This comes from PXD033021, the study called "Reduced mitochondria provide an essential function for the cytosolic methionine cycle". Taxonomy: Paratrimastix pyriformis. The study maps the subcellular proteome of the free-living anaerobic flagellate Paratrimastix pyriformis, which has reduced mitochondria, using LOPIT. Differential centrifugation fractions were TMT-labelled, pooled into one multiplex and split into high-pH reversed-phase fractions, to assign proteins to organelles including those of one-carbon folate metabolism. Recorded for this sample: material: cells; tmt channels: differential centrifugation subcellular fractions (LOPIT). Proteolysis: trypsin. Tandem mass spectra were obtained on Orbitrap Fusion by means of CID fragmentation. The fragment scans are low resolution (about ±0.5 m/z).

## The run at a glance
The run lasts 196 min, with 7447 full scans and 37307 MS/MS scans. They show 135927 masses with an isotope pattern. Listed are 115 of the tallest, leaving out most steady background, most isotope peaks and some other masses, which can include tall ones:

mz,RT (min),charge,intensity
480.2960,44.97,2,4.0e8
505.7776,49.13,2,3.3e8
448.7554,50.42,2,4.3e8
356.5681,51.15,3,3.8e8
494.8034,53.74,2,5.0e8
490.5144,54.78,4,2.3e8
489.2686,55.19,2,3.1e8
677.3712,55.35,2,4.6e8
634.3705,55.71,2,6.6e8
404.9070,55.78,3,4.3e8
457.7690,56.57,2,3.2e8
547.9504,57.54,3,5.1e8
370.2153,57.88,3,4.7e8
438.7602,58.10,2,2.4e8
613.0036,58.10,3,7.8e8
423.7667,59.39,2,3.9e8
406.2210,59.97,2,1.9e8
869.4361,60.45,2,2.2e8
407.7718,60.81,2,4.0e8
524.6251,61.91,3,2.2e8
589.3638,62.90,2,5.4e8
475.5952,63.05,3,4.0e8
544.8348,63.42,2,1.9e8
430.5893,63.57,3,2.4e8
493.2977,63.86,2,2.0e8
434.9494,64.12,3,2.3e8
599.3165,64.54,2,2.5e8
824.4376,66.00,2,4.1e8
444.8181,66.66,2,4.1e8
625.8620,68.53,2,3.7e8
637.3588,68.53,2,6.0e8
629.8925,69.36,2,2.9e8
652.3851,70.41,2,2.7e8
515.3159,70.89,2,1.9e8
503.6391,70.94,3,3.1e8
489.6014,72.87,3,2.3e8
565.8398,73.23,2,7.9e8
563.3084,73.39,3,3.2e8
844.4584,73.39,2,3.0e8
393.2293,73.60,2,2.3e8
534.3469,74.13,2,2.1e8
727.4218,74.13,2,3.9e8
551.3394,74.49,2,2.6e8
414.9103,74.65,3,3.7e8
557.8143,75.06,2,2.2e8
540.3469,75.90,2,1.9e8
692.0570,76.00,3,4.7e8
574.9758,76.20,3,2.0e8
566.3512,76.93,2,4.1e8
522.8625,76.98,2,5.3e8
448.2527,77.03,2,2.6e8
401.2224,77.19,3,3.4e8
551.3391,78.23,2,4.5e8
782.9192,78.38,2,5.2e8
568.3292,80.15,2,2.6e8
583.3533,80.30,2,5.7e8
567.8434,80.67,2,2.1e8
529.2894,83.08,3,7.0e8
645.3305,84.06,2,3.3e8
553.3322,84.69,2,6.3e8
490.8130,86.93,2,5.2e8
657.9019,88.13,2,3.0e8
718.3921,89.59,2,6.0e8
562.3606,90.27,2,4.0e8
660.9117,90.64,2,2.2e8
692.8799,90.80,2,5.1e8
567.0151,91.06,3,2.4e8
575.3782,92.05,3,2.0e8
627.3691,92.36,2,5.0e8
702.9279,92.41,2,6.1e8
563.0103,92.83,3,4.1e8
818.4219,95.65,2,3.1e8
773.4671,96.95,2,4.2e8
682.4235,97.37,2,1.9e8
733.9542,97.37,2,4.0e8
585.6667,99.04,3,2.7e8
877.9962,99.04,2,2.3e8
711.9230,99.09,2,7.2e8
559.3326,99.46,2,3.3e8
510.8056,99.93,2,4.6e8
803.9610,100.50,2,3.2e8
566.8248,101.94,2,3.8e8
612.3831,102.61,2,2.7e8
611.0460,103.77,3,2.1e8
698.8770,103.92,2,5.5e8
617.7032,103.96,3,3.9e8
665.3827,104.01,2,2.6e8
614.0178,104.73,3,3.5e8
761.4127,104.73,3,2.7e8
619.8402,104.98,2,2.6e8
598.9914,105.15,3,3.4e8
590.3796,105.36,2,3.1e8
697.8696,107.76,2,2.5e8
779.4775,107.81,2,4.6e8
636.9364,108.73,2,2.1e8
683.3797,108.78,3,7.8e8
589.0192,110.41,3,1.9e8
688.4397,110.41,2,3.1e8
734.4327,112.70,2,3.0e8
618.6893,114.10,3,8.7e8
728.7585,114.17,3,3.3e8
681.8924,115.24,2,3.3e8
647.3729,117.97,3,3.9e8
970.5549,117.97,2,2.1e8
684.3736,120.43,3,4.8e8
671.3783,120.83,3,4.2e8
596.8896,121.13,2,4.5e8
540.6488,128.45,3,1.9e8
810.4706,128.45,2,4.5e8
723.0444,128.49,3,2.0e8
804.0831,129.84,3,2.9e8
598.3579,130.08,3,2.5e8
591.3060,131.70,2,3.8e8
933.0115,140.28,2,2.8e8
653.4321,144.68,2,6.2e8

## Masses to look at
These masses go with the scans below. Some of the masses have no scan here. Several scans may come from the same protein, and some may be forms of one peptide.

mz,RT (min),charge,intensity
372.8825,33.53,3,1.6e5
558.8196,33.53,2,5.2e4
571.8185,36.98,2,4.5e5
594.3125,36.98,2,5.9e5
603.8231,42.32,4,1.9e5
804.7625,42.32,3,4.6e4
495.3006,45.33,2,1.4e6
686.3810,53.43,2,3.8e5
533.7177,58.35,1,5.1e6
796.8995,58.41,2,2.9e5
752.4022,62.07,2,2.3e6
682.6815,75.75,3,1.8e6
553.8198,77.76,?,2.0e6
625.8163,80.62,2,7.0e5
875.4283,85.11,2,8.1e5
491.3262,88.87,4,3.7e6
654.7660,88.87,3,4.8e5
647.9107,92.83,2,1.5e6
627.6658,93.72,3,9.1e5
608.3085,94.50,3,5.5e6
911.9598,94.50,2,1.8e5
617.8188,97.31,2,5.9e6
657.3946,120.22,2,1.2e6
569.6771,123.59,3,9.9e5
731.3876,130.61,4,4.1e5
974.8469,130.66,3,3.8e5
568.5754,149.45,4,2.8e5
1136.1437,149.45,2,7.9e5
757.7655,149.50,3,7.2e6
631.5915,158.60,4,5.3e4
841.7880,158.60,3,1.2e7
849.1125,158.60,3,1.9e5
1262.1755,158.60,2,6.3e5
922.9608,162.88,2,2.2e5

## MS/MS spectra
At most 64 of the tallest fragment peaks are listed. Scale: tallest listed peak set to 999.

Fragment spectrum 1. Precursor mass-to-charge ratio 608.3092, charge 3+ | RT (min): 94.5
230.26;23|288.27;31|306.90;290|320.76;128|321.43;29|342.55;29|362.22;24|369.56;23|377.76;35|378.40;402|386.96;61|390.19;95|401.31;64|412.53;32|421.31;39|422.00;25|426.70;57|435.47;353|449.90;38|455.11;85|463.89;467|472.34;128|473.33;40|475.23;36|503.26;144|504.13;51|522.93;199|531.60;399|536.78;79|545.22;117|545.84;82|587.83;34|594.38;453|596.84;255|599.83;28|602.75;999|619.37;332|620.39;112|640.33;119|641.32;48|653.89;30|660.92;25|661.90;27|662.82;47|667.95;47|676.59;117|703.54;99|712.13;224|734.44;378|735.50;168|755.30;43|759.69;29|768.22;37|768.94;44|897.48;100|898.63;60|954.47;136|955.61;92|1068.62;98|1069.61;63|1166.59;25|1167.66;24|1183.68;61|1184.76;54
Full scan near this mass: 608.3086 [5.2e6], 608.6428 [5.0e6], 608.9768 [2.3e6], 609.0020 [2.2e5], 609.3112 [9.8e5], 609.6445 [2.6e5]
Assignments: 288.27 = y2, 401.31 = y3, 472.34 = y4, 619.37 = y5, 734.44 = y6, 897.48 = y7, 954.47 = y8, 1068.62 = y9, 1183.68 = y10, 660.92 = y11++, 390.19 = b1, 503.26 = b2, 640.33 = b3, 320.76 = b3++, 755.30 = b4, 378.40 = b4++, 435.47 = b5++, 463.89 = b6++, 545.22 = b7++, 602.75 = b8++, 676.59 = b9++, 712.13 = b10++, 362.22 = a1, 475.23 = a2, 473.33 = y4 isotope, 504.13 = b2 isotope, 620.39 = y5 isotope, 641.32 = b3 isotope, 735.50 = y6 isotope, 898.63 = y7 isotope, 955.61 = y8 isotope, 1069.61 = y9 isotope, 1184.76 = y10 isotope
Peptide: [TMT6plex]-C[Carbamidomethyl]LHDNGYDFAIIR
Estimated probability: 99%

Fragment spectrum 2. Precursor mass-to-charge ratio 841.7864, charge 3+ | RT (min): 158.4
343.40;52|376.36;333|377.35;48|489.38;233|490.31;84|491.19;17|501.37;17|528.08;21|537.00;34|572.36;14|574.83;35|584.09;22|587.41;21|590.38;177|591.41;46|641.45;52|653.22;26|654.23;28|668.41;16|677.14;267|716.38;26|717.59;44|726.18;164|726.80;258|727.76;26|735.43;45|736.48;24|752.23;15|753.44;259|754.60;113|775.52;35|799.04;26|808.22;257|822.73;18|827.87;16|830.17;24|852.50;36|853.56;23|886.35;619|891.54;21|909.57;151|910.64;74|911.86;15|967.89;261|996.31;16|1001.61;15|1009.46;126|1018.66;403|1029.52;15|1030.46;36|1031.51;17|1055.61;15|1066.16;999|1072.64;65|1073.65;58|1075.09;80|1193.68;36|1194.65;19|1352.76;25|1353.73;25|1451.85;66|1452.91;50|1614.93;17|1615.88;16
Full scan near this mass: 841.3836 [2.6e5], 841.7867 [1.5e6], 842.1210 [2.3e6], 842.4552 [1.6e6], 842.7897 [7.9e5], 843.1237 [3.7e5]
Assignments: 376.36 = y1, 489.38 = y2, 590.38 = y3, 753.44 = y4, 852.50 = y5, 909.57 = y6, 1072.64 = y7, 537.00 = y7++, 343.40 = b1, 587.41 = b3, 716.38 = b4, 641.45 = b9++, 1352.76 = b10, 677.14 = b10++, 1451.85 = b11, 726.80 = b11++, 808.22 = b12++, 886.35 = b14++, 967.89 = b15++, 735.43 = y4-H2O, 891.54 = y6-H2O, 717.59 = b11-H2O++, 799.04 = b12-H2O++, 1009.46 = b16-H2O++ or b16-NH3++, 490.31 = y2 isotope, 591.41 = y3 isotope, 754.60 = y4 isotope, 853.56 = y5 isotope, 910.64 = y6 isotope, 1353.73 = b10 isotope, 1452.91 = b11 isotope
Peptide: [TMT6plex]-LPFEESSFDAVYGVYTLK[TMT6plex]
Estimated probability: 99%

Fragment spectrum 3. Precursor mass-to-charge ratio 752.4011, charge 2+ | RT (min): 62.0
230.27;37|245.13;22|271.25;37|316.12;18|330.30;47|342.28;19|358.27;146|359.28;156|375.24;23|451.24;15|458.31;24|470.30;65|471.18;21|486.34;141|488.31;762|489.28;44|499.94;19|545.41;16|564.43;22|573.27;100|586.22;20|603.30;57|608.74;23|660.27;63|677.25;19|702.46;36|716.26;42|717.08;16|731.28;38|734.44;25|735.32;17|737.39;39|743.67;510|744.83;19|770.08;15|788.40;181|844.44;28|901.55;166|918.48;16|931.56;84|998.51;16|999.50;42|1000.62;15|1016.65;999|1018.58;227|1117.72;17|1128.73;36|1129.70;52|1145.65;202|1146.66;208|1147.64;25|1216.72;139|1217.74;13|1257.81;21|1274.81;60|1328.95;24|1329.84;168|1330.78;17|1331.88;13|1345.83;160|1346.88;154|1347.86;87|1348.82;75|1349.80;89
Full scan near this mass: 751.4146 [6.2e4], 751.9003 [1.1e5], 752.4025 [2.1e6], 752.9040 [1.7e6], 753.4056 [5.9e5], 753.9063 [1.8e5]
Assignments: 359.28 = y3, 488.31 = y4, 603.30 = y5, 844.44 = y7, 931.56 = y8, 1018.58 = y9, 1146.66 = y10, 358.27 = b1, 486.34 = b2, 573.27 = b3, 660.27 = b4, 788.40 = b5, 901.55 = b6, 1016.65 = b7, 1145.65 = b8, 1216.72 = b9, 1329.84 = b10, 271.25 = y2-NH3, 470.30 = y4-H2O, 1129.70 = y10-NH3, 998.51 = b7-H2O, 999.50 = b7-NH3, 330.30 = a1, 458.31 = a2, 545.41 = a3, 743.67 = parent-H2O++, 471.18 = y4-H2O isotope, 489.28 = y4 isotope, 1147.64 = y10 isotope, 1217.74 = b9 isotope, 1330.78 = b10 isotope
Peptide: [TMT6plex]-QQSSQIDEALR
Estimated probability: 99%

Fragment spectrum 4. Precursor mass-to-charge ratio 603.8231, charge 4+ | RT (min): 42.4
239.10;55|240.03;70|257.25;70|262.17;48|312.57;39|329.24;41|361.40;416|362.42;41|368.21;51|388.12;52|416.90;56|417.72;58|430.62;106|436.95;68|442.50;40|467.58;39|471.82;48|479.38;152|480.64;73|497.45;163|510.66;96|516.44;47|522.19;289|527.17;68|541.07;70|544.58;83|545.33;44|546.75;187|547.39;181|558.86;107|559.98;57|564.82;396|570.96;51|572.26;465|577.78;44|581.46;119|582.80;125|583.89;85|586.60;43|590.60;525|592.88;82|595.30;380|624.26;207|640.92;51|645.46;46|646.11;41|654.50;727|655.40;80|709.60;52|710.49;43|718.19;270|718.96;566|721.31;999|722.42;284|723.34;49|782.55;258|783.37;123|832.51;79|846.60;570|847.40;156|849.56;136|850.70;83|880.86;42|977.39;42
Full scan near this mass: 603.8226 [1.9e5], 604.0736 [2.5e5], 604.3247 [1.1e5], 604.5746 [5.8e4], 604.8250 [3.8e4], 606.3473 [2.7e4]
Assignments: 262.17 = y2, 527.17 = y4, 624.26 = y5, 721.31 = y6, 361.40 = y6++, 849.56 = y7, 977.39 = y8, 329.24 = b1, 546.75 = b9++, 590.60 = b10++, 654.50 = b11++, 782.55 = b13++, 846.60 = b14++, 479.38 = b3-H2O, 497.45 = b3 or b8++, 581.46 = b10-H2O++ or y16-H2O+++, 722.42 = y6 isotope, 850.70 = y7 isotope
Peptide: [TMT6plex]-VPARPAGDVSQQQQPPQHSR
Estimated probability: 99%

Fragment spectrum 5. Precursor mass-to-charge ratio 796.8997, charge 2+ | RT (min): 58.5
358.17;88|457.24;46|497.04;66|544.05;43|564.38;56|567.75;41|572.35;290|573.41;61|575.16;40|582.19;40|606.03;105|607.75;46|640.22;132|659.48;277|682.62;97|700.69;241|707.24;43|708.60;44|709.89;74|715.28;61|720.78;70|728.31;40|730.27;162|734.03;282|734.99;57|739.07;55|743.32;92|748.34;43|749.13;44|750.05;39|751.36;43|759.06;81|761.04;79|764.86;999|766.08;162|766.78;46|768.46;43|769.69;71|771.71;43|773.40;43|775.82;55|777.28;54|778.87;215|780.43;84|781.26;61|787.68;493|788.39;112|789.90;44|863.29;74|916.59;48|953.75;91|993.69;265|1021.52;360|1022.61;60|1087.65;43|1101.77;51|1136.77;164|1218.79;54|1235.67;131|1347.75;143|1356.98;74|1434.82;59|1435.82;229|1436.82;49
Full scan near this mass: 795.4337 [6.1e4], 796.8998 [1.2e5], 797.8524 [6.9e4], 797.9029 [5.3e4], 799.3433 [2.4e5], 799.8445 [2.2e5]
Assignments: 1021.52 = y9, 1136.77 = y10, 1235.67 = y11, 457.24 = b2, 572.35 = b3, 659.48 = b4, 730.27 = b5, 1347.75 = b10, 916.59 = y8-H2O, 1087.65 = b8-H2O, 358.17 = b1 or y3-NH3, 787.68 = parent-H2O++, 573.41 = b3 isotope, 1022.61 = y9 isotope
Peptide: [TMT6plex]-QVDSAC[Carbamidomethyl]QSLEAR
Estimated probability: 99%

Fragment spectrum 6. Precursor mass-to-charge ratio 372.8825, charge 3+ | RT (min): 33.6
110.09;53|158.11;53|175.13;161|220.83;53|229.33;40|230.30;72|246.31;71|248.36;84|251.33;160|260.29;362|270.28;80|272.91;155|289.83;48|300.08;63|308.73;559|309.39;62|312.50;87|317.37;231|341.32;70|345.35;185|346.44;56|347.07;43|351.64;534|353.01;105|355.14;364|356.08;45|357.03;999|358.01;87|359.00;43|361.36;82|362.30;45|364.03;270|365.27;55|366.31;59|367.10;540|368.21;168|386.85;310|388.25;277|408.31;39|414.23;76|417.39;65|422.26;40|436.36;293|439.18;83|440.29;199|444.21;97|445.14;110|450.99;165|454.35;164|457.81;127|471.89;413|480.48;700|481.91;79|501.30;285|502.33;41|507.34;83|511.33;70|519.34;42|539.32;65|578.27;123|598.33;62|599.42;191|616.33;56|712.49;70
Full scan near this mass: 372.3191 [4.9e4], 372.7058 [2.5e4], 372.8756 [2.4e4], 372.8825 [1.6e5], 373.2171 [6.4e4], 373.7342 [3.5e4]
Assignments: 175.13 = y1, 246.31 = y2, 388.25 = y4, 386.85 = y7++, 345.35 = b1, 436.36 = b6++, 471.89 = b7++, 158.11 = y1-NH3, 251.33 = y5++ or b2++, 308.73 = y6++ or b3++, 501.30 = y5 or b2, 367.10 = parent-H2O+++
Peptide: [TMT6plex]-DRDLAAAR
Estimated probability: 99%

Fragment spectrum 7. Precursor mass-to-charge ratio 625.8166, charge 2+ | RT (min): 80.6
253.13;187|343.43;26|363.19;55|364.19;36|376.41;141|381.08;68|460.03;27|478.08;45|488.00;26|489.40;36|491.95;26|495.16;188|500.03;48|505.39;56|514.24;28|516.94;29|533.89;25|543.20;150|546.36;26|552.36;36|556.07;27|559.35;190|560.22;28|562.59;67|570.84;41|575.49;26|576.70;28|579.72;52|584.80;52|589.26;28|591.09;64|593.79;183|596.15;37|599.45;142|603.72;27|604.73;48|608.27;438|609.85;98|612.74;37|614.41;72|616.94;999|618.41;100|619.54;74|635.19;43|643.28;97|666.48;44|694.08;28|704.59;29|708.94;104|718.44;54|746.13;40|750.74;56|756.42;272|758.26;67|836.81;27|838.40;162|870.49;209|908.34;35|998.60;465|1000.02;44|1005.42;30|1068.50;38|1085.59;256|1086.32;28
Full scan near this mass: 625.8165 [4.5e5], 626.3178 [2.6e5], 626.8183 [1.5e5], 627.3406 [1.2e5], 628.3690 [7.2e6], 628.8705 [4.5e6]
Assignments: 253.13 = y2, 381.08 = y3, 495.16 = y4, 608.27 = y5, 908.34 = y8, 514.24 = b3, 643.28 = b4, 756.42 = b5, 870.49 = b6, 998.60 = b7, 1085.59 = b8, 363.19 = y3-H2O, 1068.50 = b8-NH3, 616.94 = parent-H2O++
Peptide: [TMT6plex]-IGNELNQSM[Oxidation]
Estimated probability: 99%

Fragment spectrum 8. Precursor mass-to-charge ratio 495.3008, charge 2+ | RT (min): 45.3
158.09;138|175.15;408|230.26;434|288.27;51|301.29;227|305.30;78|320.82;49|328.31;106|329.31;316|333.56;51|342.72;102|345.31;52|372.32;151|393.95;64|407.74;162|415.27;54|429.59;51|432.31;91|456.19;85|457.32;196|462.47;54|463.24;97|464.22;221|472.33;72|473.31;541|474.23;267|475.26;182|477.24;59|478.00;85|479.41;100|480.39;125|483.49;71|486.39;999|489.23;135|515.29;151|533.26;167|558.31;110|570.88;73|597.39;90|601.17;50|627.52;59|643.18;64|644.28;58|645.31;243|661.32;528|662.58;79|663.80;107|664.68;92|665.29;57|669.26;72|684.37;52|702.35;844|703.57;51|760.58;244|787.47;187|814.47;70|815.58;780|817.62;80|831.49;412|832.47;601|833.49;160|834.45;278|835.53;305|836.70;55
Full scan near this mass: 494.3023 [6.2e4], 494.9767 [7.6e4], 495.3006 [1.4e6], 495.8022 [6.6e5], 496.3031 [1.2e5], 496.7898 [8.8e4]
Assignments: 175.15 = y1, 288.27 = y2, 345.31 = y3, 432.31 = y4, 533.26 = y5, 661.32 = y6, 329.31 = b1, 457.32 = b2, 558.31 = b3, 645.31 = b4, 702.35 = b5, 815.58 = b6, 158.09 = y1-NH3, 415.27 = y4-NH3, 515.29 = y5-H2O, 684.37 = b5-H2O, 301.29 = a1, 787.47 = a6, 486.39 = parent-H2O++
Peptide: [TMT6plex]-VQTSGIR
Estimated probability: 95%

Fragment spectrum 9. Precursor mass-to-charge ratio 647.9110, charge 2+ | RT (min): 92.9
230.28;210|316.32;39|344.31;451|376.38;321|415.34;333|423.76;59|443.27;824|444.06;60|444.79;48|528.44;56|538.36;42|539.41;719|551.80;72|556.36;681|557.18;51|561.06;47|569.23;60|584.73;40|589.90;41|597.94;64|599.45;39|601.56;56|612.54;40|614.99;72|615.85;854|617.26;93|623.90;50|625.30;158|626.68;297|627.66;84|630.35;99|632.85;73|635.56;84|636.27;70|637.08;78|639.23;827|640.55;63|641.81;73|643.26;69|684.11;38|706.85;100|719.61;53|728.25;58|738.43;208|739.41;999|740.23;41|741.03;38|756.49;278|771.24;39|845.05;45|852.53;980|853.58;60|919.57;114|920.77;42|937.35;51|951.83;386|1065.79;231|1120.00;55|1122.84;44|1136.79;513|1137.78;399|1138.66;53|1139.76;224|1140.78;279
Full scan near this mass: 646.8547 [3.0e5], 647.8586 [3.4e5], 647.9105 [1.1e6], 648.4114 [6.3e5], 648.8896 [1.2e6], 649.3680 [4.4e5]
Assignments: 376.38 = y1, 539.41 = y2, 739.41 = y4, 852.53 = y5, 344.31 = b1, 443.27 = b2, 556.36 = b3, 756.49 = b5, 919.57 = b6, 538.36 = b3-H2O, 625.30 = b4-H2O, 738.43 = b5-H2O, 316.32 = a1, 415.34 = a2, 528.44 = a3, 639.23 = parent-H2O++, 557.18 = b3 isotope, 740.23 = y4 isotope, 853.58 = y5 isotope
Peptide: [TMT6plex]-NVISIYK[TMT6plex]
Estimated probability: 99%

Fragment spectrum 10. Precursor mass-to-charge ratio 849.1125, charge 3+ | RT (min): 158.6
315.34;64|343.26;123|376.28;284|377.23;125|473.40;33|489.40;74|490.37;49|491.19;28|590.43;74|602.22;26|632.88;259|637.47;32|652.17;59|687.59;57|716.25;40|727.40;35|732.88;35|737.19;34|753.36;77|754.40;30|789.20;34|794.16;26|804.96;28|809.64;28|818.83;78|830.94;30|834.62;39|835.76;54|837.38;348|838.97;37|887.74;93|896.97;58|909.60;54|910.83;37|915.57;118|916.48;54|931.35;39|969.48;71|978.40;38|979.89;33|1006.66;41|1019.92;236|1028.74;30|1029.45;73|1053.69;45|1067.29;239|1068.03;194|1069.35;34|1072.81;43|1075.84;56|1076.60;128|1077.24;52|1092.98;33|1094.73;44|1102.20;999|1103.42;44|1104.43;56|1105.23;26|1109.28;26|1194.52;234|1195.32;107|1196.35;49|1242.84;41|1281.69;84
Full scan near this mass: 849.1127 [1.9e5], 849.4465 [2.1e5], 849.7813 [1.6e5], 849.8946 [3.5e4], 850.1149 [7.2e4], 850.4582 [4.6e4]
Against scan 2, the neutral mass is about 21.98 Da heavier. Shared peaks include that scan's b1, y1, y2, y3 and y6. Shifted by that mass, divided by the ion's charge: scan 2's b14++ to 896.97.
Assignments: 376.28 = y1, 489.40 = y2, 590.43 = y3, 909.60 = y6, 1242.84 = y9, 915.57 = y14++, 1053.69 = y16++, 1102.20 = y17++, 343.26 = b1, 896.97 = b14++, 834.62 = y5-H2O, 1019.92 = b16-H2O++, 1076.60 = b17-H2O++, 315.34 = a1
Peptide: [TMT6plex]-LPFEESSFDAVYGVYTLK[TMT6plex] with a sodium ion in place of a proton (+21.982 Da); the site is not settled
Estimated probability: 90%

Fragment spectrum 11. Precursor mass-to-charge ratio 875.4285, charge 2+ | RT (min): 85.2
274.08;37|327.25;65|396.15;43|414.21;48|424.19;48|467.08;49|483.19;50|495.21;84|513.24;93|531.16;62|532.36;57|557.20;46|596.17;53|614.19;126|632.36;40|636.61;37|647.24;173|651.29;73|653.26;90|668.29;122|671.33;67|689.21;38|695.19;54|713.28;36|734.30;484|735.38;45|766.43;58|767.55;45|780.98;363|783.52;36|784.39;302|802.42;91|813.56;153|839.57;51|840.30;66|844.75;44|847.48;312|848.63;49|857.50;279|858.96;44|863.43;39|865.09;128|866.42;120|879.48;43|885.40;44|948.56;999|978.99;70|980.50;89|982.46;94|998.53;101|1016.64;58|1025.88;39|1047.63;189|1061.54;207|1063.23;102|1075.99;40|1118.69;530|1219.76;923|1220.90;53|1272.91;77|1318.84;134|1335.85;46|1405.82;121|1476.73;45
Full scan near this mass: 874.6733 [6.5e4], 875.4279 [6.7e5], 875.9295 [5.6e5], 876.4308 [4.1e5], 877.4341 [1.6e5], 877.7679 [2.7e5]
Assignments: 647.24 = y5, 734.30 = y6, 847.48 = y7, 948.56 = y8, 1061.54 = y9, 1118.69 = y10, 1219.76 = y11, 1318.84 = y12, 1405.82 = y13, 632.36 = b7, 689.21 = b8, 802.42 = b9, 1016.64 = b11, 327.25 = b4-H2O, 414.21 = b5-H2O, 513.24 = b6-H2O, 614.19 = b7-H2O, 671.33 = b8-H2O, 784.39 = b9-H2O, 885.40 = b10-H2O, 998.53 = b11-H2O, 866.42 = parent-H2O++, 735.38 = y6 isotope, 848.63 = y7 isotope, 1220.90 = y11 isotope
Peptide: ESGASVTGITLSDEEVR
Estimated probability: 99%

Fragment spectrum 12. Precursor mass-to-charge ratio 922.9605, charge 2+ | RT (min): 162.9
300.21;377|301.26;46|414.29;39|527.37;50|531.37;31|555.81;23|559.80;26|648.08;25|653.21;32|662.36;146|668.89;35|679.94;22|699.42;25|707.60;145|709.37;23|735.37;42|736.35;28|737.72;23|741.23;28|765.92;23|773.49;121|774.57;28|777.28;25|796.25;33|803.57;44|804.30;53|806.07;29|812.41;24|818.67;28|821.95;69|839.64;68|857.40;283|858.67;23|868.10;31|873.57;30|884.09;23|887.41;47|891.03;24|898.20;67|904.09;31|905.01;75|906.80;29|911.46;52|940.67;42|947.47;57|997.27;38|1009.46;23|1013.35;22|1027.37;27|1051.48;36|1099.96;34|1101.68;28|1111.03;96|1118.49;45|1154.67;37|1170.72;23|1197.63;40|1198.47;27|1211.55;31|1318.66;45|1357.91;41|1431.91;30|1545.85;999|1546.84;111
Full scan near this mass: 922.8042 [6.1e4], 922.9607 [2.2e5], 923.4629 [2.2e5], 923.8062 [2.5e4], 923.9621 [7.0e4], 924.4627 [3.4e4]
Assignments: 300.21 = y3, 735.37 = y7, 1027.37 = y9, 1318.66 = y12, 527.37 = b3, 818.67 = b6, 947.47 = b7, 1197.63 = b9, 1357.91 = b10, 1545.85 = b12, 1009.46 = y9-H2O, 707.60 = y13-H2O++, 1198.47 = b9 isotope, 1546.84 = b12 isotope
Peptide: [TMT6plex]-ALISGFEYSC[Carbamidomethyl]GMPAL
Estimated probability: 99%

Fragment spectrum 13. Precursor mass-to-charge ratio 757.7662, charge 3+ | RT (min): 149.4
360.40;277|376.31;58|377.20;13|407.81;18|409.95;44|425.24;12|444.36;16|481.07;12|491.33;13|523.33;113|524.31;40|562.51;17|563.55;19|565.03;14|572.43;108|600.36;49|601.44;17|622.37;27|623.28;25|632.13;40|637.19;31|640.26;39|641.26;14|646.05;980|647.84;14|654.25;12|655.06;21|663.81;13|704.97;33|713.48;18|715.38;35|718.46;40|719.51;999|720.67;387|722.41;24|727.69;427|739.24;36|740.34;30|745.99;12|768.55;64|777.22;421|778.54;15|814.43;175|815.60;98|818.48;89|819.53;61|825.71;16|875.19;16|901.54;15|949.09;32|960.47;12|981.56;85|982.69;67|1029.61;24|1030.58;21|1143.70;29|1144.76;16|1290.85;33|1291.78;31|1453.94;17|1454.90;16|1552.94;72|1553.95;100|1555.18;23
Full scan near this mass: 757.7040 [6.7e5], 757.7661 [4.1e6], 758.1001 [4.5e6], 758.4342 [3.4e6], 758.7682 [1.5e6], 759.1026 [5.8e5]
Assignments: 376.31 = y1, 523.33 = y2, 622.37 = y3, 719.51 = y4, 360.40 = y4++, 818.48 = y5, 409.95 = y5++, 981.56 = y6, 600.36 = b4, 715.38 = b5, 814.43 = b6, 901.54 = b7, 1029.61 = b8, 1143.70 = b9, 572.43 = b9++, 1290.85 = b10, 646.05 = b10++, 727.69 = b11++, 1552.94 = b12, 777.22 = b12++, 718.46 = b11-H2O++, 377.20 = y1 isotope, 524.31 = y2 isotope, 601.44 = b4 isotope, 720.67 = y4 isotope, 815.60 = b6 isotope, 819.53 = y5 isotope, 982.69 = y6 isotope, 1144.76 = b9 isotope, 1291.78 = b10 isotope
Peptide: [TMT6plex]-TLGVDVSQNFYVPVFK[TMT6plex]
Estimated probability: 99%

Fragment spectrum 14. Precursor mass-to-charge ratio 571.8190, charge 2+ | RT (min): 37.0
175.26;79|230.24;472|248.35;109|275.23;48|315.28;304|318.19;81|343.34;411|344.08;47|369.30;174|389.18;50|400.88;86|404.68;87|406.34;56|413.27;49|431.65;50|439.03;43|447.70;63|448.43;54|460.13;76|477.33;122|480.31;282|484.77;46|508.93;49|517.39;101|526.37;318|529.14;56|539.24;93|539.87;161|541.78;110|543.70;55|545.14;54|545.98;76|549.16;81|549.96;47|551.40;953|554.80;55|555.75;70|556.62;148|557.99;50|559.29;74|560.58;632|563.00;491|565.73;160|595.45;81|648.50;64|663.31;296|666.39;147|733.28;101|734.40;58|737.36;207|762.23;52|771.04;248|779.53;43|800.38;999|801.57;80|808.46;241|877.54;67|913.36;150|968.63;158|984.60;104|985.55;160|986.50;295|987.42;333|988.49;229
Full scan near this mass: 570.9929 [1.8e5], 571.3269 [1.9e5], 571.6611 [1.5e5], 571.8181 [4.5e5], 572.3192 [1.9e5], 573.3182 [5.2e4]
Assignments: 175.26 = y1, 477.33 = y4, 663.31 = y6, 800.38 = y7, 400.88 = y7++, 343.34 = b1, 480.31 = b2, 666.39 = b4, 737.36 = b5, 369.30 = b5++, 808.46 = b6, 968.63 = b7, 318.19 = y2-NH3, 389.18 = y3-NH3, 460.13 = y4-NH3, 559.29 = y5-NH3, 648.50 = b4-H2O, 315.28 = a1, 539.24 = a3, 563.00 = parent-H2O++, 801.57 = y7 isotope
Peptide: [TMT6plex]-IHSVAAC[Carbamidomethyl]R
Estimated probability: 80%

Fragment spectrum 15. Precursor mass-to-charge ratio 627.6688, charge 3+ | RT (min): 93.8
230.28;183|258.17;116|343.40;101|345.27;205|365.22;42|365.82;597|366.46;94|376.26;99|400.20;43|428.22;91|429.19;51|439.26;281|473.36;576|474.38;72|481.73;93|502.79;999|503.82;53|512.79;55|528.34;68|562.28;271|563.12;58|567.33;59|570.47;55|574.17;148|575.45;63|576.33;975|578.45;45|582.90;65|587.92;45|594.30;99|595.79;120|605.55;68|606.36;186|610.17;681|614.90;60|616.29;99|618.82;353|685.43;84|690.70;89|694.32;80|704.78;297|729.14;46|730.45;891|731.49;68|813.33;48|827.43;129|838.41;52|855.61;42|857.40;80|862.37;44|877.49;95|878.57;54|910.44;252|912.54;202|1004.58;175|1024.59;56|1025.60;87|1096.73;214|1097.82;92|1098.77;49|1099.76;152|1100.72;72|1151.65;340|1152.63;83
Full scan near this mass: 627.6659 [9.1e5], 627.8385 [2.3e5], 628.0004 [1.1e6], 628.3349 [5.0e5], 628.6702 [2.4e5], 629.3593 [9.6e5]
Assignments: 376.26 = y1, 473.36 = y2, 730.45 = y4, 365.82 = y4++, 877.49 = y5, 439.26 = y5++, 1024.59 = y6, 512.79 = y6++, 594.30 = y7++, 694.32 = b4, 857.40 = b5, 1004.58 = b6, 502.79 = b6++, 1151.65 = b7, 576.33 = b7++, 704.78 = b9++, 567.33 = b7-H2O++, 474.38 = y2 isotope, 731.49 = y4 isotope, 878.57 = y5 isotope, 1152.63 = b7 isotope
Peptide: [TMT6plex]-HVDIYM[Oxidation]FPC[Carbamidomethyl]PK[TMT6plex]
Estimated probability: 90%

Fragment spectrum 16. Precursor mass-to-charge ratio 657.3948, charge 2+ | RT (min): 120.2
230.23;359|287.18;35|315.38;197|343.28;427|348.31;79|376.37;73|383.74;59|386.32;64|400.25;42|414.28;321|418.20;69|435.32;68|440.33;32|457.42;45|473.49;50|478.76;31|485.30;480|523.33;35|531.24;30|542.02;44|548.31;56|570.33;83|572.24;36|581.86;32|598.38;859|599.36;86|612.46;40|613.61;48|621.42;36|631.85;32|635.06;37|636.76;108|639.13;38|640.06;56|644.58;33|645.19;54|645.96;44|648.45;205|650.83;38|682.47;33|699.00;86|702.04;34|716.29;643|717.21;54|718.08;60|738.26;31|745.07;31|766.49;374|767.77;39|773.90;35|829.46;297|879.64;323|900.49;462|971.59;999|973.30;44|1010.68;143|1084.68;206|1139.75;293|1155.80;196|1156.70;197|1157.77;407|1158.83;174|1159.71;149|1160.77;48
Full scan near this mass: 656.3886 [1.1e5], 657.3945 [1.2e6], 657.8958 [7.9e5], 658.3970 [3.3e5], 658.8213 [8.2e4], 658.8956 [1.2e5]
Assignments: 435.32 = y3, 548.31 = y4, 716.29 = y6, 829.46 = y7, 900.49 = y8, 971.59 = y9, 343.28 = b1, 414.28 = b2, 485.30 = b3, 598.38 = b4, 766.49 = b6, 879.64 = b7, 1010.68 = b8, 1139.75 = b9, 287.18 = y2-NH3, 418.20 = y3-NH3, 531.24 = y4-NH3, 315.38 = a1, 386.32 = a2, 457.42 = a3, 570.33 = a4, 648.45 = parent-H2O++, 599.36 = b4 isotope, 717.21 = y6 isotope
Peptide: [TMT6plex]-LAALPALMER
Estimated probability: 99%

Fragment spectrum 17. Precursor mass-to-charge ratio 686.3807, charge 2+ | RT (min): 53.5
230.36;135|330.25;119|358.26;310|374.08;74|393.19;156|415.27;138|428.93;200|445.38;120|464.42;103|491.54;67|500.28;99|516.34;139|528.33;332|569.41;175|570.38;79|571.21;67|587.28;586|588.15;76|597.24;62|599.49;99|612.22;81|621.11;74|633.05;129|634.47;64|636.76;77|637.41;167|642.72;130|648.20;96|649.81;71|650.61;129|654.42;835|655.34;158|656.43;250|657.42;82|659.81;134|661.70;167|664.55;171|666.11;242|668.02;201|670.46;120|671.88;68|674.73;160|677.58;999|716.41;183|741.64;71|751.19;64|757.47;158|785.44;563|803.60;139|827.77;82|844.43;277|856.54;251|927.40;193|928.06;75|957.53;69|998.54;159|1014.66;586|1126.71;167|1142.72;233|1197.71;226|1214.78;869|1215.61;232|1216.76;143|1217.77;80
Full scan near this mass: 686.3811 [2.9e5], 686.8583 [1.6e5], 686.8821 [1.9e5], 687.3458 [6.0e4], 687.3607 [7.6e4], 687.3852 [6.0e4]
Assignments: 445.38 = y4, 516.34 = y5, 587.28 = y6, 716.41 = y7, 844.43 = y8, 957.53 = y9, 1014.66 = y10, 358.26 = b1, 415.27 = b2, 528.33 = b3, 656.43 = b4, 785.44 = b5, 856.54 = b6, 927.40 = b7, 998.54 = b8, 1126.71 = b9, 1197.71 = b10, 330.25 = a1, 500.28 = a3, 757.47 = a5, 677.58 = parent-H2O++, 588.15 = y6 isotope, 657.42 = b4 isotope
Peptide: [TMT6plex]-QGLQEAAAQAR
Estimated probability: 99%

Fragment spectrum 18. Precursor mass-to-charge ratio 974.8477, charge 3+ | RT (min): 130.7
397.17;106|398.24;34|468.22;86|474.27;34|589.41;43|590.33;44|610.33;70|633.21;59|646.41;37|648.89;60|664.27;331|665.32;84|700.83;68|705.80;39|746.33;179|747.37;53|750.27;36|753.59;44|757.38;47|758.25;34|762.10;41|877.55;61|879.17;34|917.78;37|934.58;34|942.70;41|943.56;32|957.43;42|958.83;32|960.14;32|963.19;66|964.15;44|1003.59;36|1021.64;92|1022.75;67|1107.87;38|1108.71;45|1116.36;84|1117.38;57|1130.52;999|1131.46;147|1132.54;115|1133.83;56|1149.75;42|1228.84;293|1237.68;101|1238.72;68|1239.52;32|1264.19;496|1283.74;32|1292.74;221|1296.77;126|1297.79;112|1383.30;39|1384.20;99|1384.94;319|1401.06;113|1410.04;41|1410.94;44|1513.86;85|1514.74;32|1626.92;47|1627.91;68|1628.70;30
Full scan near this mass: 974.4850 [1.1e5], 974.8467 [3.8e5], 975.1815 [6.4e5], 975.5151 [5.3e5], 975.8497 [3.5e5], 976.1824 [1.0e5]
Assignments: 397.17 = y4, 468.22 = y5, 664.27 = y7, 1021.64 = y8, 1149.75 = y9, 1296.77 = y10, 648.89 = y10++, 1410.04 = y11, 762.10 = y12++, 633.21 = b5, 746.33 = b6, 877.55 = b7, 1108.71 = b10, 1237.68 = b11, 700.83 = b12++, 1513.86 = b13, 757.38 = b13++, 1626.92 = b14, 1130.52 = b17++, 1384.20 = b23++, 646.41 = y7-H2O, 398.24 = y4 isotope, 665.32 = y7 isotope, 747.37 = b6 isotope, 1022.75 = y8 isotope, 1238.72 = b11 isotope, 1297.79 = y10 isotope, 1410.94 = y11 isotope, 1514.74 = b13 isotope
Peptide: [TMT6plex]-AGSMGIMSGSEYLIFQK[TMT6plex]PVAGPSH
Estimated probability: 99%

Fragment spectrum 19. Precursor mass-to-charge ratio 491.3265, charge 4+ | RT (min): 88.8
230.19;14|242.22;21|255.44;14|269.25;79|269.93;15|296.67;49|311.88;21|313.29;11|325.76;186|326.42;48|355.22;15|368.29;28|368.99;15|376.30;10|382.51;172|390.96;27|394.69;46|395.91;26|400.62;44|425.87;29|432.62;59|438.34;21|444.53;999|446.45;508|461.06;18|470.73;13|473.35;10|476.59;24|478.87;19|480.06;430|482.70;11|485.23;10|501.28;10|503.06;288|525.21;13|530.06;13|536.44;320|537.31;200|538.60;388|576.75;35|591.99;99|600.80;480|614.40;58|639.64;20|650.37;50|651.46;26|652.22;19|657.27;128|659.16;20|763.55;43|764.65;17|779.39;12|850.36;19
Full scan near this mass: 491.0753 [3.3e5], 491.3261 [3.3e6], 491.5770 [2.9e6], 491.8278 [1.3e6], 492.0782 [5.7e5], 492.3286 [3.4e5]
Assignments: 444.53 = y4++, 480.06 = y5++, 536.44 = y6++, 600.80 = y7++, 657.27 = y8++, 269.25 = b3++, 650.37 = b4, 325.76 = b4++, 763.55 = b5, 382.51 = b5++, 446.45 = b6++, 503.06 = b7++, 538.60 = b8++, 651.46 = b4 isotope, 764.65 = b5 isotope
Peptide: [TMT6plex]-VAHLLQLAPGK[TMT6plex]K[TMT6plex]
Estimated probability: 99%

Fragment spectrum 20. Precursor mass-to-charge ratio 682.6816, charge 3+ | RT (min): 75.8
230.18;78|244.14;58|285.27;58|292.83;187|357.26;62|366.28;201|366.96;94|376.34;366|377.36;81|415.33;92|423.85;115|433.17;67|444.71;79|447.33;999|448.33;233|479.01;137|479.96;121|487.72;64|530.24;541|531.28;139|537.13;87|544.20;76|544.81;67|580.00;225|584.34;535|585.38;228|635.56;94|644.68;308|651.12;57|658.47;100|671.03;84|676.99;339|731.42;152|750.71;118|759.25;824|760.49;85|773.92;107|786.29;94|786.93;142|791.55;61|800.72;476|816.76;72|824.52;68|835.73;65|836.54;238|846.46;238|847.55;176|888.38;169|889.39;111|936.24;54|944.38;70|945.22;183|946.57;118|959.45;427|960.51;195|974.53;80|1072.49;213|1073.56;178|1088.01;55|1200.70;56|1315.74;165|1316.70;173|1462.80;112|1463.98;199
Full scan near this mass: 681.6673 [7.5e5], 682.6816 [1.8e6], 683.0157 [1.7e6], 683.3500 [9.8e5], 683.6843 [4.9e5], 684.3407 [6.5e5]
Assignments: 376.34 = y1, 447.33 = y2, 584.34 = y3, 292.83 = y3++, 731.42 = y4, 366.28 = y4++, 846.46 = y5, 974.53 = y6, 487.72 = y6++, 544.20 = y7++, 580.00 = y8++, 644.68 = y9++, 415.33 = b2, 530.24 = b3, 888.38 = b6, 444.71 = b6++, 959.45 = b7, 1072.49 = b8, 537.13 = b8++, 1200.70 = b9, 1315.74 = b10, 658.47 = b10++, 1462.80 = b11, 800.72 = b12++, 835.73 = b13++, 635.56 = y9-H2O++, 791.55 = b12-H2O++, 759.25 = b5 or y11++, 676.99 = parent-H2O+++, 377.36 = y1 isotope, 448.33 = y2 isotope, 531.28 = b3 isotope, 585.38 = y3 isotope, 889.39 = b6 isotope, 960.51 = b7 isotope, 1073.56 = b8 isotope
Peptide: [TMT6plex]-GQN[Deamidated]NDEALQDFHAK[TMT6plex]
Estimated probability: 80%
Close rivals: [TMT6plex]-GQNN[Deamidated]DEALQDFHAK[TMT6plex], probability 10%; [TMT6plex]-GQ[Deamidated]NNDEALQDFHAK[TMT6plex], probability 5%
The fragments leave the site open.

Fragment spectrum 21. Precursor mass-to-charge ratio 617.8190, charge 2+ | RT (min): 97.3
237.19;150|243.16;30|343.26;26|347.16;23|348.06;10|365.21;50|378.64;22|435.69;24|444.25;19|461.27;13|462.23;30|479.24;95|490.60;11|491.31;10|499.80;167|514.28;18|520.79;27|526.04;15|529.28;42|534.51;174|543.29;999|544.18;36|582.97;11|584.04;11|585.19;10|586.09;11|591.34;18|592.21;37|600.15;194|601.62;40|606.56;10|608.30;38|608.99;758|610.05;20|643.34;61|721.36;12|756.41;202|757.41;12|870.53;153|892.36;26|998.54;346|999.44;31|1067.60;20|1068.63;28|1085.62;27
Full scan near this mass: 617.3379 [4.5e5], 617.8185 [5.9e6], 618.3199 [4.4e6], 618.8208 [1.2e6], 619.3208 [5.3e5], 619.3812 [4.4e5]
Against scan 7, this peptide measures about 16.00 Da lighter. The peaks in common include that scan's b3, b4, b5, b6, b7 and b8. Shifted by that mass: scan 7's y2 to 237.19, y3 to 365.21, y4 to 479.24, y5 to 592.21, y8 to 892.36.
Assignments: 237.19 = y2, 365.21 = y3, 479.24 = y4, 592.21 = y5, 892.36 = y8, 343.26 = b1, 514.28 = b3, 643.34 = b4, 756.41 = b5, 870.53 = b6, 998.54 = b7, 1085.62 = b8, 347.16 = y3-H2O, 462.23 = y4-NH3, 1067.60 = b8-H2O, 1068.63 = b8-NH3, 608.99 = parent-H2O++, 757.41 = b5 isotope, 999.44 = b7 isotope
Peptide: [TMT6plex]-IGNELNQSM
Estimated probability: 99%

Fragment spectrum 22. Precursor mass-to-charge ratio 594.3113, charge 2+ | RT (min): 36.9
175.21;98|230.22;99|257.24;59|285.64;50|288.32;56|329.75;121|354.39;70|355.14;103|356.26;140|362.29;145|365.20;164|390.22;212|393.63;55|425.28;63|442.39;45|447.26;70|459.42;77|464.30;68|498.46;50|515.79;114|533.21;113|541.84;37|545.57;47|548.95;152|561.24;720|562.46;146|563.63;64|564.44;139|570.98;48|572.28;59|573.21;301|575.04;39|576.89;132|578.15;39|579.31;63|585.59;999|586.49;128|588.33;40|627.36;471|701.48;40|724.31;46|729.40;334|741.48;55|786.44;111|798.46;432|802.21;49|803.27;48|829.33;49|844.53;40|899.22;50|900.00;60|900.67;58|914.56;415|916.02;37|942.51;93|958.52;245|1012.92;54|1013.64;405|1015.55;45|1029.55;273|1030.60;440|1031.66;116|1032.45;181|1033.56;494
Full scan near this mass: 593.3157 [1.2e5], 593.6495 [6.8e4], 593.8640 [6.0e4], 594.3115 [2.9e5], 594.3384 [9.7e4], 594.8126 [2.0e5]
Assignments: 175.21 = y1, 459.42 = y4, 230.22 = y4++, 627.36 = y6, 741.48 = y7, 798.46 = y8, 390.22 = b1, 447.26 = b2, 561.24 = b3, 729.40 = b5, 786.44 = b6, 914.56 = b7, 1013.64 = b8, 257.24 = y2-NH3, 724.31 = y7-NH3, 362.29 = a1, 533.21 = a3, 701.48 = a5, 585.59 = parent-H2O++
Peptide: [TMT6plex]-C[Carbamidomethyl]GNPAGQVR
Estimated probability: 99%

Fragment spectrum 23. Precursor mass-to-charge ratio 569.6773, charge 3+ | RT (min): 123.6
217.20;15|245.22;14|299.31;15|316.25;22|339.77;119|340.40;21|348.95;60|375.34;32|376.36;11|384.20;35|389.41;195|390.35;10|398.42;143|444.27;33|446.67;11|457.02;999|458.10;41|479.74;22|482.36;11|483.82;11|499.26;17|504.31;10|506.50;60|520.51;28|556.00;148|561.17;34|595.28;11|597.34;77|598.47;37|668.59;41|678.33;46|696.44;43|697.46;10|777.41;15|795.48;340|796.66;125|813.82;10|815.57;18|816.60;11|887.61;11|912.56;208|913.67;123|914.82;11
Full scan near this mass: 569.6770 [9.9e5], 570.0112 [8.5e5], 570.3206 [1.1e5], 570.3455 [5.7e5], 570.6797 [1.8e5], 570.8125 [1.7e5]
Assignments: 597.34 = y5, 668.59 = y6, 815.57 = y7, 912.56 = y8, 457.02 = y8++, 506.50 = y9++, 696.44 = b4, 348.95 = b4++, 795.48 = b5, 398.42 = b5++, 520.51 = b7++, 556.00 = b8++, 384.20 = y3-NH3, 678.33 = b4-H2O, 339.77 = b4-H2O++, 389.41 = b5-H2O++, 598.47 = y5 isotope, 697.46 = b4 isotope, 796.66 = b5 isotope, 816.60 = y7 isotope, 913.67 = y8 isotope
Peptide: [TMT6plex]-HDLTVPFAPVLLR
Estimated probability: 99%

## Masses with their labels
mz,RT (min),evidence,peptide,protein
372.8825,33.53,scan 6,[TMT6plex]-DRDLAAAR,Uncharacterized protein (A0ABQ8UUB5)
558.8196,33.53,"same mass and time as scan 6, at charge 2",[TMT6plex]-DRDLAAAR,Uncharacterized protein (A0ABQ8UUB5)
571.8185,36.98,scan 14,[TMT6plex]-IHSVAAC[Carbamidomethyl]R (uncertain),"Calponin-homology (CH) domain-containing protein (A0ABQ8UIQ5), if the peptide is right"
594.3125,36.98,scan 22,[TMT6plex]-C[Carbamidomethyl]GNPAGQVR,Glycoside hydrolase family 25 protein (A0ABQ8UC13)
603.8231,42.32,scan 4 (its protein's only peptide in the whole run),[TMT6plex]-VPARPAGDVSQQQQPPQHSR,Uncharacterized protein (A0ABQ8U9M9) (rests on one peptide)
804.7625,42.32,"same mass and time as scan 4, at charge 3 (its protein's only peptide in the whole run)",[TMT6plex]-VPARPAGDVSQQQQPPQHSR,Uncharacterized protein (A0ABQ8U9M9) (rests on one peptide)
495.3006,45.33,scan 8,[TMT6plex]-VQTSGIR,Guanine nucleotide-binding protein alpha-1 subunit (A0ABQ8URP4)
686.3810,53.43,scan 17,[TMT6plex]-QGLQEAAAQAR,Uncharacterized protein (A0ABQ8UUB5)
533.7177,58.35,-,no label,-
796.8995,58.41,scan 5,[TMT6plex]-QVDSAC[Carbamidomethyl]QSLEAR,Uncharacterized protein (A0ABQ8UUB5)
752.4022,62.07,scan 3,[TMT6plex]-QQSSQIDEALR,Guanine nucleotide-binding protein alpha-1 subunit (A0ABQ8URP4)
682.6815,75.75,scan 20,[TMT6plex]-GQN[Deamidated]NDEALQDFHAK[TMT6plex] (site uncertain),Sterol 4-C-methyltransferase strm-1 (A0ABQ8UBX8)
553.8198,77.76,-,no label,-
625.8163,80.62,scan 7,[TMT6plex]-IGNELNQSM[Oxidation],Sterol 4-C-methyltransferase strm-1 (A0ABQ8UBX8)
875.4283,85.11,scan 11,ESGASVTGITLSDEEVR,Sterol 4-C-methyltransferase strm-1 (A0ABQ8UBX8)
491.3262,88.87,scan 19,[TMT6plex]-VAHLLQLAPGK[TMT6plex]K[TMT6plex],Sterol 4-C-methyltransferase strm-1 (A0ABQ8UBX8)
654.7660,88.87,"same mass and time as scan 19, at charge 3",[TMT6plex]-VAHLLQLAPGK[TMT6plex]K[TMT6plex],Sterol 4-C-methyltransferase strm-1 (A0ABQ8UBX8)
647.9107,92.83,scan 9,[TMT6plex]-NVISIYK[TMT6plex],Sterol 4-C-methyltransferase strm-1 (A0ABQ8UBX8)
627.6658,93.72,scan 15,[TMT6plex]-HVDIYM[Oxidation]FPC[Carbamidomethyl]PK[TMT6plex],Glycoside hydrolase family 25 protein (A0ABQ8UC13)
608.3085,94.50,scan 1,[TMT6plex]-C[Carbamidomethyl]LHDNGYDFAIIR,Glycoside hydrolase family 25 protein (A0ABQ8UC13)
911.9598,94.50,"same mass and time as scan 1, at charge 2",[TMT6plex]-C[Carbamidomethyl]LHDNGYDFAIIR,Glycoside hydrolase family 25 protein (A0ABQ8UC13)
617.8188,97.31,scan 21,[TMT6plex]-IGNELNQSM,Sterol 4-C-methyltransferase strm-1 (A0ABQ8UBX8)
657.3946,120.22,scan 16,[TMT6plex]-LAALPALMER,Calponin-homology (CH) domain-containing protein (A0ABQ8UIQ5)
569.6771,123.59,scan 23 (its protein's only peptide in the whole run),[TMT6plex]-HDLTVPFAPVLLR,Uncharacterized protein (A0ABQ8U8L8) (rests on one peptide)
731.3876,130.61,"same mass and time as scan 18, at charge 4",[TMT6plex]-AGSMGIMSGSEYLIFQK[TMT6plex]PVAGPSH,Sterol 4-C-methyltransferase strm-1 (A0ABQ8UBX8)
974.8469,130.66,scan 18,[TMT6plex]-AGSMGIMSGSEYLIFQK[TMT6plex]PVAGPSH,Sterol 4-C-methyltransferase strm-1 (A0ABQ8UBX8)
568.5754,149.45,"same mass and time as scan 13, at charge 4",[TMT6plex]-TLGVDVSQNFYVPVFK[TMT6plex],Glycoside hydrolase family 25 protein (A0ABQ8UC13)
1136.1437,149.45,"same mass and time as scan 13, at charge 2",[TMT6plex]-TLGVDVSQNFYVPVFK[TMT6plex],Glycoside hydrolase family 25 protein (A0ABQ8UC13)
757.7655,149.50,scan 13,[TMT6plex]-TLGVDVSQNFYVPVFK[TMT6plex],Glycoside hydrolase family 25 protein (A0ABQ8UC13)
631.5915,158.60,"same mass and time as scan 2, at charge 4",[TMT6plex]-LPFEESSFDAVYGVYTLK[TMT6plex],Sterol 4-C-methyltransferase strm-1 (A0ABQ8UBX8)
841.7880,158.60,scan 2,[TMT6plex]-LPFEESSFDAVYGVYTLK[TMT6plex],Sterol 4-C-methyltransferase strm-1 (A0ABQ8UBX8)
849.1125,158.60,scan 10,[TMT6plex]-LPFEESSFDAVYGVYTLK[TMT6plex] with a sodium ion in place of a proton (+21.982 Da); the site is not settled,Sterol 4-C-methyltransferase strm-1 (A0ABQ8UBX8)
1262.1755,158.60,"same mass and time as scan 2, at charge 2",[TMT6plex]-LPFEESSFDAVYGVYTLK[TMT6plex],Sterol 4-C-methyltransferase strm-1 (A0ABQ8UBX8)
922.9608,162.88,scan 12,[TMT6plex]-ALISGFEYSC[Carbamidomethyl]GMPAL,Sterol 4-C-methyltransferase strm-1 (A0ABQ8UBX8)

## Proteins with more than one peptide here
- Scans 1, 13, 15 and 22: 4 peptides of Glycoside hydrolase family 25 protein (PAPYR_7846, A0ABQ8UC13). These scans cover residues 17-45 and 71-90 of its 209 residues.
- Scans 2, 7, 9, 10, 11, 12, 18, 19, 20 and 21: 8 peptides of Sterol 4-C-methyltransferase strm-1 (PAPYR_9081, A0ABQ8UBX8). These scans cover residues 93-118, 136-161, 177-194, 238-252 and 329-359 of its 359 residues.
- Scans 3 and 8: 2 peptides of Guanine nucleotide-binding protein alpha-1 subunit (PAPYR_2574, A0ABQ8URP4). These scans cover residues 18-28 and 180-186 of its 332 residues.
- Scans 5, 6 and 17: 3 peptides of Uncharacterized protein (PAPYR_731, A0ABQ8UUB5). These scans cover residues 273-284, 581-588 and 1187-1197 of its 2420 residues.